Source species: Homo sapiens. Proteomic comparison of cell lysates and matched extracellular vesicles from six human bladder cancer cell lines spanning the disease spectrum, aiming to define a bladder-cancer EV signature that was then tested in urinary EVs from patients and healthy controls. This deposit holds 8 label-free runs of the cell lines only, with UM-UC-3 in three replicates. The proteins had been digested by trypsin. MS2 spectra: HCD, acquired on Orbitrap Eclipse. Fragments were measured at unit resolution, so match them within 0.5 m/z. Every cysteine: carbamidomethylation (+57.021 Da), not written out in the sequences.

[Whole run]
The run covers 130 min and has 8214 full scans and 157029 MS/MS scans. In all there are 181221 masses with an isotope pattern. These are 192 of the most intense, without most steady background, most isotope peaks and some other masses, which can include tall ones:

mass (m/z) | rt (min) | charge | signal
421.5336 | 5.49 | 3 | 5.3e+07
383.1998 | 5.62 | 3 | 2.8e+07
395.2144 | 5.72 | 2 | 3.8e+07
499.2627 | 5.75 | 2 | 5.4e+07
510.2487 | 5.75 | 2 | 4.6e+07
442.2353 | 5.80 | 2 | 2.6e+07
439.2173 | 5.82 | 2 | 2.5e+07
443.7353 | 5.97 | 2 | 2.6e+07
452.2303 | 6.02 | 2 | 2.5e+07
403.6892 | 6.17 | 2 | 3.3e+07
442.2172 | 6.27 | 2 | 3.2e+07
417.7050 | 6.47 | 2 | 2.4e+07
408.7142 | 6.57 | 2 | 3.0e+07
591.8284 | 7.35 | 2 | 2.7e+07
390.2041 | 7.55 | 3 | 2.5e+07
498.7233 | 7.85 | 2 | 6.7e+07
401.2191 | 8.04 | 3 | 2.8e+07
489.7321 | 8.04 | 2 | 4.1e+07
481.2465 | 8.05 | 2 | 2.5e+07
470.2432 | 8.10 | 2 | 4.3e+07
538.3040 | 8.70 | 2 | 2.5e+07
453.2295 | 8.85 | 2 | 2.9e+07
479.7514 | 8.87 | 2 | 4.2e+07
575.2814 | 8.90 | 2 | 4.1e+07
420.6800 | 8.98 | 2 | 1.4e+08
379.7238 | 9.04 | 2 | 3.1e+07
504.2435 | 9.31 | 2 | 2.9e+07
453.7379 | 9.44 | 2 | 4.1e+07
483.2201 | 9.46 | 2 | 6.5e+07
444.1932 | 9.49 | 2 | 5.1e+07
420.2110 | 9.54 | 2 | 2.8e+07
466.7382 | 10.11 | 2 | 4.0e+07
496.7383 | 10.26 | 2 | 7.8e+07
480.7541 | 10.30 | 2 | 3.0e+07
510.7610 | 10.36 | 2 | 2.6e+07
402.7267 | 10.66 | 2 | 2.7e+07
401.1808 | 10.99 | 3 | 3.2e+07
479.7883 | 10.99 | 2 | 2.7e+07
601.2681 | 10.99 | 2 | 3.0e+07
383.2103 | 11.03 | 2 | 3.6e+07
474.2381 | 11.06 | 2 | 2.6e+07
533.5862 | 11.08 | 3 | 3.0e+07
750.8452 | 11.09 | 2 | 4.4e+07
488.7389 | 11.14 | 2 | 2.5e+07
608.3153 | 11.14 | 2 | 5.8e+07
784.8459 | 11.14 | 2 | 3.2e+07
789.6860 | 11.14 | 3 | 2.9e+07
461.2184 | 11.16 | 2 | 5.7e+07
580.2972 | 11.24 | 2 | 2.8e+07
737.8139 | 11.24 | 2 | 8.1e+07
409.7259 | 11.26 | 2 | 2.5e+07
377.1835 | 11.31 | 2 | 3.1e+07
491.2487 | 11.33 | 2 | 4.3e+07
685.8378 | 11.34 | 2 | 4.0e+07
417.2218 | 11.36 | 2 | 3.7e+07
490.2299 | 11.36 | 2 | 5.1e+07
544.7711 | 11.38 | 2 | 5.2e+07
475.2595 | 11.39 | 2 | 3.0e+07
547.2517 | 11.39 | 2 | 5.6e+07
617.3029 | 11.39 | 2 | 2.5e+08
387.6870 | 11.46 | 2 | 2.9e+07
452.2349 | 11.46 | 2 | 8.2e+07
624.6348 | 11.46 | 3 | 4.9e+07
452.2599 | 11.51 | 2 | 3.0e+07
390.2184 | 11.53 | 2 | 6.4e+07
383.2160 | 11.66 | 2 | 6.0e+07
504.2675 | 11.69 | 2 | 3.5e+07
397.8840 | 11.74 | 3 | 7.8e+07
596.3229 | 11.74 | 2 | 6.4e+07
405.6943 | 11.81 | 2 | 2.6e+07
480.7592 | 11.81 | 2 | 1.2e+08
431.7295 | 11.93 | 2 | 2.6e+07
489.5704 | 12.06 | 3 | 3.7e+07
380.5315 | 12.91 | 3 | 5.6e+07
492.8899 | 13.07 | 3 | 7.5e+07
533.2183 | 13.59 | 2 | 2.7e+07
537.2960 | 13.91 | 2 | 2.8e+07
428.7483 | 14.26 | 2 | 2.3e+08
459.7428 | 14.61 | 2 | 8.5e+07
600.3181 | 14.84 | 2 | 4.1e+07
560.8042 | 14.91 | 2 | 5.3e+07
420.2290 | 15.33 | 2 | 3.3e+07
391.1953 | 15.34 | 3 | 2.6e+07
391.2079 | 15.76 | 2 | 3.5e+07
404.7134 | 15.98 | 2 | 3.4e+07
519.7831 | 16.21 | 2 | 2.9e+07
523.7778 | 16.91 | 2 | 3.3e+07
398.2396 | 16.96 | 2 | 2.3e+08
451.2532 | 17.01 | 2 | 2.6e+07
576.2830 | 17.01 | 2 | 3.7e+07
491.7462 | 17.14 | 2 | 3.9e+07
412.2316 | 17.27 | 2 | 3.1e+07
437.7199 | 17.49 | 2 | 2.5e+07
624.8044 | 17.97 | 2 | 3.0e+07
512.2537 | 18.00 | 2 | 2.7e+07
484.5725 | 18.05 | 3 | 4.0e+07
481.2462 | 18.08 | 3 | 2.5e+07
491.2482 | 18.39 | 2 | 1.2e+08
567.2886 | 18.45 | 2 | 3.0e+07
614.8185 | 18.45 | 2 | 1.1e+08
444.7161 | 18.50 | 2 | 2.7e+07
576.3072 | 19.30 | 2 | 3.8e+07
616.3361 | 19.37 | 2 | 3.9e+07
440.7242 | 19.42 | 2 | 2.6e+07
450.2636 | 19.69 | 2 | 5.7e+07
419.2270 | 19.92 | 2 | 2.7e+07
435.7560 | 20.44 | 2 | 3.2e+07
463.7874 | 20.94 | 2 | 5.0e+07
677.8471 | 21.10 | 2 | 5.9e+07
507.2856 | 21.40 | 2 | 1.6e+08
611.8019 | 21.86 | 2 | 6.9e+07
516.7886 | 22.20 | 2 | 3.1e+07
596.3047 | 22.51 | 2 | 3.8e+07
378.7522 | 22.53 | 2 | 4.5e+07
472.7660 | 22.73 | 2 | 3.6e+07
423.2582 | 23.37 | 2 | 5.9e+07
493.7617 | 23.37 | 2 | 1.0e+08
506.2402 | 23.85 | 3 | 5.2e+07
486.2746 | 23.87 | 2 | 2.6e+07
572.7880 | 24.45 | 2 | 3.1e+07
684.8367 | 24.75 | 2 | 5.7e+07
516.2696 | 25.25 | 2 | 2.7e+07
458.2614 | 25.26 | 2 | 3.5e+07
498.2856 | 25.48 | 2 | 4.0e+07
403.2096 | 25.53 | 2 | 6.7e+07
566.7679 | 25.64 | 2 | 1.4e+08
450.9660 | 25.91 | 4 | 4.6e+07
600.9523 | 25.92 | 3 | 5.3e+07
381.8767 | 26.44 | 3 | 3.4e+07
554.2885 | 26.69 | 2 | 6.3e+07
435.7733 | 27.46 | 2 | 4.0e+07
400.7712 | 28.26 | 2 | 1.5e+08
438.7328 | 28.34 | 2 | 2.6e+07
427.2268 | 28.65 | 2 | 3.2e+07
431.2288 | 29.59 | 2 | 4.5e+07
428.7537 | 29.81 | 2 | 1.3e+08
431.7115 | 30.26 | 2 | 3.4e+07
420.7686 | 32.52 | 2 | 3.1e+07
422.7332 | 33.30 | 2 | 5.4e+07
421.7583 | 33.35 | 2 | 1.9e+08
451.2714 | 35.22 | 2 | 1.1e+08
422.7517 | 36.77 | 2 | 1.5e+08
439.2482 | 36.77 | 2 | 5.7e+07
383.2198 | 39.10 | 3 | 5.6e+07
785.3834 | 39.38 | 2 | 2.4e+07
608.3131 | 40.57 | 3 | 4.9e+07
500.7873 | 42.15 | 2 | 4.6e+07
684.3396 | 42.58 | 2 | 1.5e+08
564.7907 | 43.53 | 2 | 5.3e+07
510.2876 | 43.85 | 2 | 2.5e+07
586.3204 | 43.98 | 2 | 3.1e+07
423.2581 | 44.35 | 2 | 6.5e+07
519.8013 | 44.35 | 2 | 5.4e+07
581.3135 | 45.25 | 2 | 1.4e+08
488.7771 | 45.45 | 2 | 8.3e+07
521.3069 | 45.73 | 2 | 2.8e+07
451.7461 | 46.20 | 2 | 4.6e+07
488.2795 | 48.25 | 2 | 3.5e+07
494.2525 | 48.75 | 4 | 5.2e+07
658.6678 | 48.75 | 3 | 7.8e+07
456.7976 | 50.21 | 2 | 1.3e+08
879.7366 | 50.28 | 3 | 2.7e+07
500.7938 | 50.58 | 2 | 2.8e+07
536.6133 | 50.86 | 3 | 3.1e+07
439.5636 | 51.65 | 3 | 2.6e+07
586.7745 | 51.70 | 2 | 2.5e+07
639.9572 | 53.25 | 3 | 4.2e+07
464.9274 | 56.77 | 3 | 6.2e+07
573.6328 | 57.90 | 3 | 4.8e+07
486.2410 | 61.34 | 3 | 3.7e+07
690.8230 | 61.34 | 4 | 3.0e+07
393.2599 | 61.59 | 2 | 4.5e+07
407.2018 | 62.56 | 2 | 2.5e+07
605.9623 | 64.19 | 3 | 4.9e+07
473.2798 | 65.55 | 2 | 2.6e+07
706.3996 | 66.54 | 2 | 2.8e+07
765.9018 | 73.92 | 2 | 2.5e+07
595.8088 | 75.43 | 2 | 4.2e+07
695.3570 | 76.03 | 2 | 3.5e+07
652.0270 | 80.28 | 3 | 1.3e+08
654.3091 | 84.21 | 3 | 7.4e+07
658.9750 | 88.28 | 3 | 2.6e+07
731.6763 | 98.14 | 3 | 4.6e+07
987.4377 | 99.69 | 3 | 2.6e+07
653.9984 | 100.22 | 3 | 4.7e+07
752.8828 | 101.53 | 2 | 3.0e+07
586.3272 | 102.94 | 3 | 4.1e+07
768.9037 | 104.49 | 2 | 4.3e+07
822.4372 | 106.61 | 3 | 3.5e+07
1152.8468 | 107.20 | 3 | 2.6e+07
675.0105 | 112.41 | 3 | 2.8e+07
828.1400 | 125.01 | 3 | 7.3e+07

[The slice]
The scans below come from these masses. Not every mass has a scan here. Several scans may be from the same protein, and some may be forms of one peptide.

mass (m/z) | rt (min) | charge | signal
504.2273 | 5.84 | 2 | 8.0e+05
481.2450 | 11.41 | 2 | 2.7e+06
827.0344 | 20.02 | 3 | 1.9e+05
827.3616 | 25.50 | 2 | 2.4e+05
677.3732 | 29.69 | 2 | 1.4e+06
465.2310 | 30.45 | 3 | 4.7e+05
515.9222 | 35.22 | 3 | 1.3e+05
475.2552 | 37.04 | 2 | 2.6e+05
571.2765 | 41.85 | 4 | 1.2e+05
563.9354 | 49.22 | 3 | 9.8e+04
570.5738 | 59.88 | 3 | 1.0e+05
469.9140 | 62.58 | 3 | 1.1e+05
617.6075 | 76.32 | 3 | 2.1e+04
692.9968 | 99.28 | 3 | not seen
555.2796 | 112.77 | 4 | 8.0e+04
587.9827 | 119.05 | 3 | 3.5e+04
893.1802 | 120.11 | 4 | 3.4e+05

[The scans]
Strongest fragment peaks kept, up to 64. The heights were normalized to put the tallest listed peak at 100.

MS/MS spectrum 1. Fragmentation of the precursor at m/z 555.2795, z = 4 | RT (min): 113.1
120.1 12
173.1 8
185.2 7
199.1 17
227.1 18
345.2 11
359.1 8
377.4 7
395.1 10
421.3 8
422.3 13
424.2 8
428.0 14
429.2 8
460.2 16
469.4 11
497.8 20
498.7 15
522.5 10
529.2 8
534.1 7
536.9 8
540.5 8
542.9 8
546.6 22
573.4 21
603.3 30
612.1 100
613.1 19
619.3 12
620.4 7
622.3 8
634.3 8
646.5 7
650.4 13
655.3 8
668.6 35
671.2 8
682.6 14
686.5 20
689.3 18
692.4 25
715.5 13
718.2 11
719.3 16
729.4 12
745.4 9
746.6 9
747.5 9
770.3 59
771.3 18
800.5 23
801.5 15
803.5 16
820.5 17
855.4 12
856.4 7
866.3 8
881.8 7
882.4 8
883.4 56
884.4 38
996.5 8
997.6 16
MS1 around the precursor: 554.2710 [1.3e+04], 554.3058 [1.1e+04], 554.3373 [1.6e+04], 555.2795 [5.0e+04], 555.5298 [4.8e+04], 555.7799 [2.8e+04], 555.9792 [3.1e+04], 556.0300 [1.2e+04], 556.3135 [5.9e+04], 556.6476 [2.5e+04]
Match: VHN(+0.98)GMDDLILDGHNILDGLR (confidence 0.90)
Source protein: Golgi SNAP receptor complex member 2 (GOSR2, O14653)
Peak labels:
  612.1 y11(2+)
  770.3 b7
  883.4 b8
  884.4 b8 iso1
  668.6 y12(2+)
  800.5 y7
  573.4 y5
  686.5 y6
  497.8 y9(2+)
  771.3 b7 iso1
  460.2 y4
  801.5 y7 iso1
  855.4 a8
  345.2 y3
  469.4 y8(2+)
  655.3 b6
  996.5 b9
  866.3 b8-NH3
  173.1 y3(2+)

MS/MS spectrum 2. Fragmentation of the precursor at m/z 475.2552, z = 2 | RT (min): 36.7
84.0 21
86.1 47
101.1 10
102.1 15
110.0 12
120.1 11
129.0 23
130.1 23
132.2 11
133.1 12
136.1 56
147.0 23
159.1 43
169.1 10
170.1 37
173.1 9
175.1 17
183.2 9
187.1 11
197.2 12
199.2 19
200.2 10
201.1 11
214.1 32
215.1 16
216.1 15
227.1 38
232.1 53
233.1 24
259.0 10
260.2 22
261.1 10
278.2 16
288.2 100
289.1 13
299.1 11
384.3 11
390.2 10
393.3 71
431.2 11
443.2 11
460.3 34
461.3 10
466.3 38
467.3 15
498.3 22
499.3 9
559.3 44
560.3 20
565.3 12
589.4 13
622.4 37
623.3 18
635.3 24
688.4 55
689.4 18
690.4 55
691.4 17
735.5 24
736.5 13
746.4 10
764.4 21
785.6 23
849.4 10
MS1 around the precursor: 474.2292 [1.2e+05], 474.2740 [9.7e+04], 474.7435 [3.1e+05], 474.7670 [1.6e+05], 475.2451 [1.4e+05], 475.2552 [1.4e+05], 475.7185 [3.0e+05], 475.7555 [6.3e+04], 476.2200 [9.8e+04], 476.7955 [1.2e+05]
Match: KMTEAELK (confidence 0.98)
Source protein: D-aspartate oxidase (DDO, Q99489)
Peak labels:
  690.4 y6
  232.1 a2
  86.1 imm L/I
  466.3 p-H2O(2+)
  460.3 y4
  130.1 y1-NH3
  147.0 y1
  260.2 b2 or y2
  691.4 y6 iso1
  589.4 y5
  443.2 y4-NH3
  101.1 a1
  461.3 y4 iso1

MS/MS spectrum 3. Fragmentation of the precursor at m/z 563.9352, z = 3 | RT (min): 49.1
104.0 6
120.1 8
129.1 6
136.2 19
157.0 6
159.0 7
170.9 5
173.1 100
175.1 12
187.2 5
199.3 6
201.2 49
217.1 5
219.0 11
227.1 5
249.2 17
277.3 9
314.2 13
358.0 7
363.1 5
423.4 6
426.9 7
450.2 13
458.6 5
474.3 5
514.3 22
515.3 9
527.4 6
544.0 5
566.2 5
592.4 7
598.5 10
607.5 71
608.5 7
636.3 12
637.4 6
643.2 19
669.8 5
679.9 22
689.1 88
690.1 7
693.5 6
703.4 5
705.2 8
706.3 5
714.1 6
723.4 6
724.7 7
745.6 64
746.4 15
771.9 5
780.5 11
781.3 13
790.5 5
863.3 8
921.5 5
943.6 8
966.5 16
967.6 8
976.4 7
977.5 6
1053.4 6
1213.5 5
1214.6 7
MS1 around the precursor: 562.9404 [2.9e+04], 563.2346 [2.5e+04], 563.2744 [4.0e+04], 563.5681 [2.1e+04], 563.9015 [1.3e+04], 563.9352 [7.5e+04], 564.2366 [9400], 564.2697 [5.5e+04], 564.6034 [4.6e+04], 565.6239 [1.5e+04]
Match: SLLYSCGEHEPLER (confidence 0.99)
Source protein: Transmembrane protein 62 (TMEM62, Q0P6H9)
Peak labels:
  173.1 a2
  689.1 y11(2+)
  607.5 y10(2+)
  745.6 y12(2+)
  201.2 b2
  514.3 y4
  679.9 y11-H2O(2+)
  136.2 imm Y
  966.5 y8
  314.2 b3
  781.3 b7
  175.1 y1
  780.5 y6
  515.3 y4 iso1
  967.6 y8 iso1
  1213.5 y10

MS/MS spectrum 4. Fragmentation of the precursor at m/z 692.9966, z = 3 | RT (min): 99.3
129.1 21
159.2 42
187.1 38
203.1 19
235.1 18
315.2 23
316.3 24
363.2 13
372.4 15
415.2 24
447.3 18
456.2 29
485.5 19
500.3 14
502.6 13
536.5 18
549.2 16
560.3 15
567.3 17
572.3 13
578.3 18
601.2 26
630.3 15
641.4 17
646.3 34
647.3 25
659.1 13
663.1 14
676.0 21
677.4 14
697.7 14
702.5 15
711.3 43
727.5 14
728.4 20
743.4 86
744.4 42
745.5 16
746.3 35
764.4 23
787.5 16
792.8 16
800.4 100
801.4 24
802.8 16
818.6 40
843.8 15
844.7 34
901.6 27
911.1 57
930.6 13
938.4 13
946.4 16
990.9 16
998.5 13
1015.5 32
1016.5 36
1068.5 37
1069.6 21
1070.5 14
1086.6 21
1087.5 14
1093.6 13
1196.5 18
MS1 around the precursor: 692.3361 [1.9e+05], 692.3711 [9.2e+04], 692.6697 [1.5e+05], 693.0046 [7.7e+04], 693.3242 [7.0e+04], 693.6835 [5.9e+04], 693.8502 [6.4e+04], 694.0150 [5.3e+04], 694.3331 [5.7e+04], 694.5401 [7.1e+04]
Match: VSLDMMSVQANTGPPWESK (confidence 0.99)
Source protein: Protein O-glucosyltransferase 2 (POGLUT2, Q6UW63)
Peak labels:
  800.4 y7
  743.4 y6
  744.4 y6 iso1
  159.2 imm W
  187.1 b2
  746.3 b7-H2O
  646.3 y5
  1015.5 y9
  901.6 y8
  415.2 b4
  801.4 y7 iso1
  764.4 b7
  1086.6 y10
  549.2 y4
  372.4 y6(2+)
  677.4 b6
  1087.5 y10 iso1
  363.2 y3

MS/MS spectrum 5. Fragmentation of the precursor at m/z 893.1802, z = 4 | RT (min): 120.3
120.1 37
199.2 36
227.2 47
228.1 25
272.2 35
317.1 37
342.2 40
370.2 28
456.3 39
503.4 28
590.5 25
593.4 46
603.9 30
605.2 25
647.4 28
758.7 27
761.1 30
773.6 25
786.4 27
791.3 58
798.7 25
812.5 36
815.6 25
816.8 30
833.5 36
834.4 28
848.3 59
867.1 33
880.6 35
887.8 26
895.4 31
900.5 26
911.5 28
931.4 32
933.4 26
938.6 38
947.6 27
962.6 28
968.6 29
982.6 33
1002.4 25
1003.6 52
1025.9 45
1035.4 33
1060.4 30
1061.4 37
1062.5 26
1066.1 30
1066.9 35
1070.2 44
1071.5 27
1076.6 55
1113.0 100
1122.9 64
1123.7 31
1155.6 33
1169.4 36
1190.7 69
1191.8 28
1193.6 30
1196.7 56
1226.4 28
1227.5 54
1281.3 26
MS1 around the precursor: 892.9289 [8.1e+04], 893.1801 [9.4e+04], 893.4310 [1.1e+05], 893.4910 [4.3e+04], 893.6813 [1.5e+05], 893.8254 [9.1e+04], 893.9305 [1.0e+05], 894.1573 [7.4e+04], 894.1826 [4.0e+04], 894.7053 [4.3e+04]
Match: no confident match

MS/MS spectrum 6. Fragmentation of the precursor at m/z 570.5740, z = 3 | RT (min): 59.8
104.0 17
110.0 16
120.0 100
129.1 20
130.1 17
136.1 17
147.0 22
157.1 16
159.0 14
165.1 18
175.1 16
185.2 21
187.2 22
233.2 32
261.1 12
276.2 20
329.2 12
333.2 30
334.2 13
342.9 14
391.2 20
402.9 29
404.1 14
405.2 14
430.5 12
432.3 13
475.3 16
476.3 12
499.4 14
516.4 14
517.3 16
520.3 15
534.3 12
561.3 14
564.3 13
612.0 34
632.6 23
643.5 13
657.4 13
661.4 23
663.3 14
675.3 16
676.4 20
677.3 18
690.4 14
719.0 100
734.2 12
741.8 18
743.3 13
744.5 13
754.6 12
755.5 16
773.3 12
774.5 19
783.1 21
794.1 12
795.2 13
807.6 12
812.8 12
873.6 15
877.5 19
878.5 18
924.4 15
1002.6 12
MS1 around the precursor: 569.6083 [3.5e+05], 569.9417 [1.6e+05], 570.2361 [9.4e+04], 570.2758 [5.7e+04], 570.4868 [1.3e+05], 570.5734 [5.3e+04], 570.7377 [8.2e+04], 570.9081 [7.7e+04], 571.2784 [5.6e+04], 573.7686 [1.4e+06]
Match: no reliable match

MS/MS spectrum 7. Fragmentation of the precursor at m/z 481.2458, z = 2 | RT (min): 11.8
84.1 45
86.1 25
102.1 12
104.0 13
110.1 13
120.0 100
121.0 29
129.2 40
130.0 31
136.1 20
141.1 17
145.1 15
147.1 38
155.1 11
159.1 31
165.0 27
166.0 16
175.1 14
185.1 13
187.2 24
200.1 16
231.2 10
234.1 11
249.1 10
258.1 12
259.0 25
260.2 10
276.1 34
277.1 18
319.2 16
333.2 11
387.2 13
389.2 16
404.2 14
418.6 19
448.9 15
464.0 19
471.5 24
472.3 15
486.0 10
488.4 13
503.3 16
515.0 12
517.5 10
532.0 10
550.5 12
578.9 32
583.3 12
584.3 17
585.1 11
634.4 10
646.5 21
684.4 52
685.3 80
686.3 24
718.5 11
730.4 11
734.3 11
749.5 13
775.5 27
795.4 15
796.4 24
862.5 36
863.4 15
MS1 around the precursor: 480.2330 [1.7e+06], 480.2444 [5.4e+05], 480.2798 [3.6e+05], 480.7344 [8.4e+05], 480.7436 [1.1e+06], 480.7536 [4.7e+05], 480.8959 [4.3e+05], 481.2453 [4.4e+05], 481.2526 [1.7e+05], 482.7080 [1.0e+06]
Match: VSGDDVIEK (confidence 0.99)
Source protein: Reticulon-3 (RTN3, O95197)
Peak labels:
  129.2 y1-H2O
  147.1 y1
  862.5 y8
  276.1 y2
  159.1 a2
  775.5 y7
  86.1 imm L/I
  187.2 b2
  389.2 y3
  863.4 y8 iso1
  488.4 y4
  258.1 y2-H2O
  718.5 y6

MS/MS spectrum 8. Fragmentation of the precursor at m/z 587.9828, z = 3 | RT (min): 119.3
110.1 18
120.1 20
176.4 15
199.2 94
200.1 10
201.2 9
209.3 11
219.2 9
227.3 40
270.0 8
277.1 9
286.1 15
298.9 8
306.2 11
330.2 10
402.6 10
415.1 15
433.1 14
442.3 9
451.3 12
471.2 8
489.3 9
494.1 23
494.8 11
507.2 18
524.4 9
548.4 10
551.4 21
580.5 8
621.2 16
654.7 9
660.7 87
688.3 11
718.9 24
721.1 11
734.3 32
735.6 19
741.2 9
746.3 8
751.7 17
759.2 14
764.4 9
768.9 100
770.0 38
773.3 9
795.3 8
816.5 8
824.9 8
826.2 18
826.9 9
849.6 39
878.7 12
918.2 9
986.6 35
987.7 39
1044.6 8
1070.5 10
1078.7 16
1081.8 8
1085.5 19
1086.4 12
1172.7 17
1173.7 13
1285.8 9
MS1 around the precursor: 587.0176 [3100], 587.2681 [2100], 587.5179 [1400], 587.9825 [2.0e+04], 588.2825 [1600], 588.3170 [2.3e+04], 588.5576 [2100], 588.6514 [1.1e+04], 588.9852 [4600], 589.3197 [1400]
Match: LLTDFSVHDLIFWR (confidence 0.99)
Source protein: Reticulon-3 (RTN3, O95197)
Peak labels:
  768.9 y12(2+)
  199.2 a2
  660.7 y10(2+)
  227.3 b2
  849.6 y6
  986.6 y7
  734.3 y5
  494.1 y7(2+)
  120.1 imm F
  1085.5 y8
  110.1 imm H
  1172.7 y9
  1173.7 y9 iso1
  1086.4 y8 iso1
  209.3 b2-H2O
  824.9 y13(2+)

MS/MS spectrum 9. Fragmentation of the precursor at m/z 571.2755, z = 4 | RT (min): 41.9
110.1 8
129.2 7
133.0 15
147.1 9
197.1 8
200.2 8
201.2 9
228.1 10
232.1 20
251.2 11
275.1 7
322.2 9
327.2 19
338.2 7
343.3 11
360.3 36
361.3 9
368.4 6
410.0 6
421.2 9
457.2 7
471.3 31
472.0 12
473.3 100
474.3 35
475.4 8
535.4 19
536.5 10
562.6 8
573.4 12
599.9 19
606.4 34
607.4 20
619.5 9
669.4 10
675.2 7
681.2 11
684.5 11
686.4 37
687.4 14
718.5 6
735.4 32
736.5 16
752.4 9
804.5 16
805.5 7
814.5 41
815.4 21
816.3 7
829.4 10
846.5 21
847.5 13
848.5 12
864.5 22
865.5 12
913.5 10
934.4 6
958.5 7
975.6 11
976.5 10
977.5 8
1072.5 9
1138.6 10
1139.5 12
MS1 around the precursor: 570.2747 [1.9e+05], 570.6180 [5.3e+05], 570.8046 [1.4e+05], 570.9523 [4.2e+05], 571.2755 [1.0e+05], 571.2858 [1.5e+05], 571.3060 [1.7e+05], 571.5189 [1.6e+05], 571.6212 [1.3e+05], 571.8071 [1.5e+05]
Match: KGTLSVNFVDLYVCM(+15.99)FCGR (confidence 0.90)
Source protein: Lysine-specific demethylase 5A (KDM5A, P29375)
Peak labels:
  473.3 y7(2+)
  686.4 y5
  846.5 y6
  232.1 y2
  687.4 y5 iso1
  829.4 y6-NH3 or b8-H2O
  718.5 y11(2+)

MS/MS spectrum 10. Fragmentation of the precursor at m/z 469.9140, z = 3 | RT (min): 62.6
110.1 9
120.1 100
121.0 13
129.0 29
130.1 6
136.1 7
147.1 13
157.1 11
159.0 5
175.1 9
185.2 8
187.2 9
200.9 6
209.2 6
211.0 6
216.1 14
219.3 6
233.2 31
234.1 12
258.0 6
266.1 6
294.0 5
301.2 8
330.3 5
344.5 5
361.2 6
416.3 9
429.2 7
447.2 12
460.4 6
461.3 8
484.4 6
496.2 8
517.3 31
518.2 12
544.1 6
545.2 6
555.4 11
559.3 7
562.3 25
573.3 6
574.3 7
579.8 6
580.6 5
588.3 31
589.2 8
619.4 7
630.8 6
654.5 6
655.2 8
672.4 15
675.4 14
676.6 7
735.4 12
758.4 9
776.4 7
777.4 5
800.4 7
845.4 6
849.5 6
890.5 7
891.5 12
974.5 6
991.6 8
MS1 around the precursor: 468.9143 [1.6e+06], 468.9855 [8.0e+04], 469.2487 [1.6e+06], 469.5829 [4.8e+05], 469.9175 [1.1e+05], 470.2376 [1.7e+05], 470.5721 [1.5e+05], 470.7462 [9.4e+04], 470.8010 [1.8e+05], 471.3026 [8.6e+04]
Match: FLGVTNTIDYHK (confidence 0.99)
Source protein: Bifunctional heparan sulfate N-deacetylase/N-sulfotransferase 1 (NDST1, P52848)
Peak labels:
  120.1 imm F
  233.2 a2
  129.0 y1-H2O
  562.3 y4
  675.4 y5
  147.1 y1
  447.2 y3
  110.1 imm H
  758.4 y6-H2O
  496.2 y8(2+)
  991.6 y8
  136.1 imm Y
  776.4 y6
  890.5 y7
  429.2 y3-H2O
  574.3 y10(2+)
  630.8 y11(2+)
  545.2 y4-NH3
  266.1 y2-H2O
  974.5 y8-NH3

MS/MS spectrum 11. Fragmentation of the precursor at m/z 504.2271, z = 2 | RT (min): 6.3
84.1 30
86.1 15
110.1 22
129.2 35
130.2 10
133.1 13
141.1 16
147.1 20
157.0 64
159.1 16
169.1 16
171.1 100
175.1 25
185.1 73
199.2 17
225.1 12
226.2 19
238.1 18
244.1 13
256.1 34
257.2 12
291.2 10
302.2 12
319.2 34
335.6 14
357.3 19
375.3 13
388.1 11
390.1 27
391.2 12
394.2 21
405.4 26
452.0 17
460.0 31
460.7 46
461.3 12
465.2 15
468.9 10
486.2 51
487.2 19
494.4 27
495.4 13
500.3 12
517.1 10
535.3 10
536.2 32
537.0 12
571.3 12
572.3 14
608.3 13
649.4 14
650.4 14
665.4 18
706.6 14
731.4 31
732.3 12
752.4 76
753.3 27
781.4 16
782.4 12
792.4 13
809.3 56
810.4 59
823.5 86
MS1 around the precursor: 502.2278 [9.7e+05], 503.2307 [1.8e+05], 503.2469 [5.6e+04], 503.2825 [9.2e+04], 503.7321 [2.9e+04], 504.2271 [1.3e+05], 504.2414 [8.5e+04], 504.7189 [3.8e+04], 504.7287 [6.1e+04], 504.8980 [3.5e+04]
Match: SPASEAACSK (confidence 0.99)
Source protein: Reticulon-3 (RTN3, O95197)
Peak labels:
  823.5 y8
  752.4 y7
  185.1 b2
  157.0 a2
  460.7 y9(2+)
  129.2 y1-H2O
  256.1 b3
  536.2 y5
  753.3 y7 iso1
  394.2 y3
  147.1 y1
  238.1 b3-H2O
  665.4 y6
  465.2 y4
  537.0 y5 iso1

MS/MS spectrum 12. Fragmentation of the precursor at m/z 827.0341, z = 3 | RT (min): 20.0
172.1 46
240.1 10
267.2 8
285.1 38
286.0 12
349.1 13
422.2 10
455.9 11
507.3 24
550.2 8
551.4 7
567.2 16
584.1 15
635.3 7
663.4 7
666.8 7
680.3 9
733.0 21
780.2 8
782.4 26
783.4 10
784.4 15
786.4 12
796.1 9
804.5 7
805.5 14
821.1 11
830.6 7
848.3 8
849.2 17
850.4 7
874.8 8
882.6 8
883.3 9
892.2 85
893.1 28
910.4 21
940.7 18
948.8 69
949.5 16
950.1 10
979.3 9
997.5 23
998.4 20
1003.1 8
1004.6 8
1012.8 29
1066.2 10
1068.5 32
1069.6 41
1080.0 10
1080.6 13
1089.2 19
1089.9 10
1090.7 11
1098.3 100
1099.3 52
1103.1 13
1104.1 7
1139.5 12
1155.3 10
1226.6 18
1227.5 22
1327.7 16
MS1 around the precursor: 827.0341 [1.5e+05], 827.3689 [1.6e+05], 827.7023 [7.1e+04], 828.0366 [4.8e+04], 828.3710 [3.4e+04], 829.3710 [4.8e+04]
Match: NGLGNQLSSGSHTSAASQCDSASSR (confidence 0.99)
Source protein: Threonylcarbamoyladenosine tRNA methylthiotransferase (CDKAL1, Q5VV42)
Peak labels:
  1098.3 y22(2+)
  892.2 y18(2+)
  948.8 y19(2+)
  172.1 b2
  1069.6 y21(2+)
  285.1 b3
  1068.5 y10
  1012.8 y20(2+)
  782.4 y7
  507.3 y5
  997.5 y9 or b11-H2O
  733.0 y14(2+) or b16-H2O(2+)
  910.4 y8
  1089.2 y22-H2O(2+)
  1226.6 y12
  1327.7 y13
  784.4 b8
  349.1 y3
  1139.5 y11
  455.9 y8(2+)
  821.1 p-H2O(3+)
  1066.2 b22(2+)
  783.4 y7 iso1
  680.3 b7-NH3
  796.1 y16-H2O(2+)
  267.2 b3-H2O
  848.3 y17(2+)

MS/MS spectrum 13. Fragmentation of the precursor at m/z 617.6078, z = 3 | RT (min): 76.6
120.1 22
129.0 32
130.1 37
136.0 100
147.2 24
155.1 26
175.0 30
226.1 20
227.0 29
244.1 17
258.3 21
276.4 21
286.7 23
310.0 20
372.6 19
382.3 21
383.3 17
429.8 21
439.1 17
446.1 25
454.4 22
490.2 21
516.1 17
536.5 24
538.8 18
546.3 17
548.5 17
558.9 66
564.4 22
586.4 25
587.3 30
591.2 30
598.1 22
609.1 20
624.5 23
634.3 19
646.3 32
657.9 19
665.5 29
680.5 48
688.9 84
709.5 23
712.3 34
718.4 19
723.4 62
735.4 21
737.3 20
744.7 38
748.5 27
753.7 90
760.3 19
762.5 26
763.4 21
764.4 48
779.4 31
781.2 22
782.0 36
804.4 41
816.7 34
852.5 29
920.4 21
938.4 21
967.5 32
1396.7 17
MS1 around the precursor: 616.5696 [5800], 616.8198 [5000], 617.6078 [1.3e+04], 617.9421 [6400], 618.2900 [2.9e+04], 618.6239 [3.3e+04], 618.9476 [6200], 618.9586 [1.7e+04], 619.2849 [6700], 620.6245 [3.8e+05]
Match: EENGEGYEKAPSYSYK (confidence 0.65); or ENEGEGYEKAPSYSYK (confidence 0.25)
These differ by one swap of neighbours.
Source protein: Guanine nucleotide exchange factor DBS (MCF2L, O15068), if the peptide is right
Peak labels, assuming the first:
  136.0 imm Y
  744.7 y6
  130.1 b2(2+) or y1-NH3
  646.3 b12(2+)
  779.4 b7
  762.5 b14-H2O(2+) or b7-NH3
  147.2 y1

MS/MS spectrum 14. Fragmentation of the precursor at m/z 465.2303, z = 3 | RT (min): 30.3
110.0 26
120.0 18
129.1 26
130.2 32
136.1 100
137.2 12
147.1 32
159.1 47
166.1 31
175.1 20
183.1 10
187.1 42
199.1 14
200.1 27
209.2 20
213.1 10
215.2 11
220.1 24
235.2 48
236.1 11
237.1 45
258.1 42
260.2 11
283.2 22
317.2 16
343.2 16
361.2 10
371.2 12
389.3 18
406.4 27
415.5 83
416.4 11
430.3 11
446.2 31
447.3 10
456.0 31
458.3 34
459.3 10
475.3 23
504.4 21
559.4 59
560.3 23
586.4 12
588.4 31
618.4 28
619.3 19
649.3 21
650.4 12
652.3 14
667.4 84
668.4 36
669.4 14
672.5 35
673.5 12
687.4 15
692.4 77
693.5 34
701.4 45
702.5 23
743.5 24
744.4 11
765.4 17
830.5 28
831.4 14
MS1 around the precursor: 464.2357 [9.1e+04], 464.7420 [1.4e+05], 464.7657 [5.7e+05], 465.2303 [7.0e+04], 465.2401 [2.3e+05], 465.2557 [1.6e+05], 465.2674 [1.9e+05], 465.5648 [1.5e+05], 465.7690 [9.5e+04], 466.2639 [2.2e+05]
Match: RIWSEYDPEAK (confidence 0.80)
Source protein: Voltage-dependent L-type calcium channel subunit alpha-1D (CACNA1D, Q01668), if the peptide is right
Peak labels:
  136.1 imm Y
  559.4 y5
  159.1 imm W
  672.5 b5
  147.1 y1
  200.1 y2-H2O
  129.1 a1 or y1-H2O
  560.3 y5 iso1
  673.5 b5 iso1

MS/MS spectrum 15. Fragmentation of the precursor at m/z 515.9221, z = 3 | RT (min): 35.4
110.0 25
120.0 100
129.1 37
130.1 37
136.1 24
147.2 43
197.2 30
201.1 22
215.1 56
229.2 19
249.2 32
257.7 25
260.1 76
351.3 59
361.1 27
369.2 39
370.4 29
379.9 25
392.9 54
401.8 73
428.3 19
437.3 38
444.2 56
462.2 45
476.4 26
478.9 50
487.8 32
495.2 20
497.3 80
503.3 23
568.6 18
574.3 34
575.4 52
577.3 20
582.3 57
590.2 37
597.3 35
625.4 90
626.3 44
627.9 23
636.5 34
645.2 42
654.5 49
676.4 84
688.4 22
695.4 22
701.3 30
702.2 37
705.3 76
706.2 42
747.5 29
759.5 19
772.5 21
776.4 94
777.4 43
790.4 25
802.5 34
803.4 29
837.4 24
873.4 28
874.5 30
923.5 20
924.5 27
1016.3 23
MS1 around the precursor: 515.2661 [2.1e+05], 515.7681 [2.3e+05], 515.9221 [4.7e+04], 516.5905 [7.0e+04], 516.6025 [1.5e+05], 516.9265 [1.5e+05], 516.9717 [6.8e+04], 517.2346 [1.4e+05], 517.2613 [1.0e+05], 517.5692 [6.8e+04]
Match: QNGSASSVAGPASGLDK (confidence 0.40)
Source protein: Testican-2 (SPOCK2, Q92563), if the peptide is right
Peak labels:
  401.8 b9(2+)
  215.1 a2
  392.9 b9-H2O(2+)
  478.9 b11(2+)
  147.2 y1
  129.1 y1-H2O
  590.2 y6
  802.5 b9
  577.3 b14-H2O(2+)

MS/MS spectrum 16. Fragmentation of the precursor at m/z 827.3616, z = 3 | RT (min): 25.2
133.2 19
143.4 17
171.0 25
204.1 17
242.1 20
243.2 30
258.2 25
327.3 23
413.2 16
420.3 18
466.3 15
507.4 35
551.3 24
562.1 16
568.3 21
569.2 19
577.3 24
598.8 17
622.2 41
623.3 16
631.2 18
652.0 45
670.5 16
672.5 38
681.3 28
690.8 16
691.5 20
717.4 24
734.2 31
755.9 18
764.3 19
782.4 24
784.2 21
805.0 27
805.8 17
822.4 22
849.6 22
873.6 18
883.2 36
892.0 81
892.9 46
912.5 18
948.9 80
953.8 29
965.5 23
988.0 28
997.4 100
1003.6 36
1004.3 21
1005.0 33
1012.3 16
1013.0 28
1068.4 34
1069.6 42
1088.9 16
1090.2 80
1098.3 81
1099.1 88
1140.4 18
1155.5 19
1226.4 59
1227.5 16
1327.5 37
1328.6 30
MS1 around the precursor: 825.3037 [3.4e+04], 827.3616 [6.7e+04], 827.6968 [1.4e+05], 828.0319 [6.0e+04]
Relative to scan 12, the neutral mass is about 0.98 Da heavier. Shared peaks include that scan's y5, y7, y10, y12, y13, y18(2+), y21(2+) and y22(2+).
Match: N(+0.98)GLGNQLSSGSHTSAASQCDSASSR (confidence 0.65); or NGLGN(+0.98)QLSSGSHTSAASQCDSASSR (confidence 0.25); or NGLGNQ(+0.98)LSSGSHTSAASQCDSASSR (confidence 0.05)
The doubt is over which residue is modified.
Source protein: Threonylcarbamoyladenosine tRNA methylthiotransferase (CDKAL1, Q5VV42)
Peak labels, assuming the first:
  997.4 y9
  892.0 y18(2+)
  1098.3 y22(2+)
  1226.4 y12
  1069.6 y21(2+)
  622.2 y6
  1327.5 y13
  507.4 y5
  1068.4 y10
  1328.6 y13 iso1
  681.3 b7-NH3
  805.0 y16(2+)
  258.2 a3
  577.3 b12(2+)
  782.4 y7
  568.3 b6-NH3 or b12-H2O(2+)
  764.3 y7-H2O
  420.3 y4
  623.3 y6 iso1
  1088.9 y22-H2O(2+)
  1012.3 y20(2+)
  1227.5 y12 iso1

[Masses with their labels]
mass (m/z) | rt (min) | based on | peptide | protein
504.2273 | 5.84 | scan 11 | SPASEAACSK | RTN3
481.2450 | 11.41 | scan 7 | VSGDDVIEK | RTN3
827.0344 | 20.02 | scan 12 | NGLGNQLSSGSHTSAASQCDSASSR | CDKAL1
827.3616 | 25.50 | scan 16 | N(+0.98)GLGNQLSSGSHTSAASQCDSASSR (site uncertain) | CDKAL1
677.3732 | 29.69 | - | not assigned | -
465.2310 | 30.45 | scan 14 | RIWSEYDPEAK (uncertain) | CACNA1D, if the peptide is right
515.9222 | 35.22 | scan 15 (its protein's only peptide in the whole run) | QNGSASSVAGPASGLDK (only a guess) | SPOCK2, if the peptide is right (rests on one peptide)
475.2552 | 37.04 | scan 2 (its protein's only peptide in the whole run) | KMTEAELK | DDO (rests on one peptide)
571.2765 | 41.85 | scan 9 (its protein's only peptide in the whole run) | KGTLSVNFVDLYVCM(+15.99)FCGR | KDM5A (rests on one peptide)
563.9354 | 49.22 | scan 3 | SLLYSCGEHEPLER | TMEM62
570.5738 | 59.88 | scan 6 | not assigned | -
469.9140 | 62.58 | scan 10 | FLGVTNTIDYHK | NDST1
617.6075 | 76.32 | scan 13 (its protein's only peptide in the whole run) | EENGEGYEKAPSYSYK (uncertain) | MCF2L, if the peptide is right (rests on one peptide)
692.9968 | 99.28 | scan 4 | VSLDMMSVQANTGPPWESK | POGLUT2
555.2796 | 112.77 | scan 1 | VHN(+0.98)GMDDLILDGHNILDGLR | GOSR2
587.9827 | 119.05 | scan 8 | LLTDFSVHDLIFWR | RTN3
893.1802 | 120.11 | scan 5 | not assigned | -

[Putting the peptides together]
- Scans 7, 8 and 11: 3 peptides of Reticulon-3 (RTN3, O95197). These scans cover residues 233-241, 575-584 and 838-851 of its 1032 residues.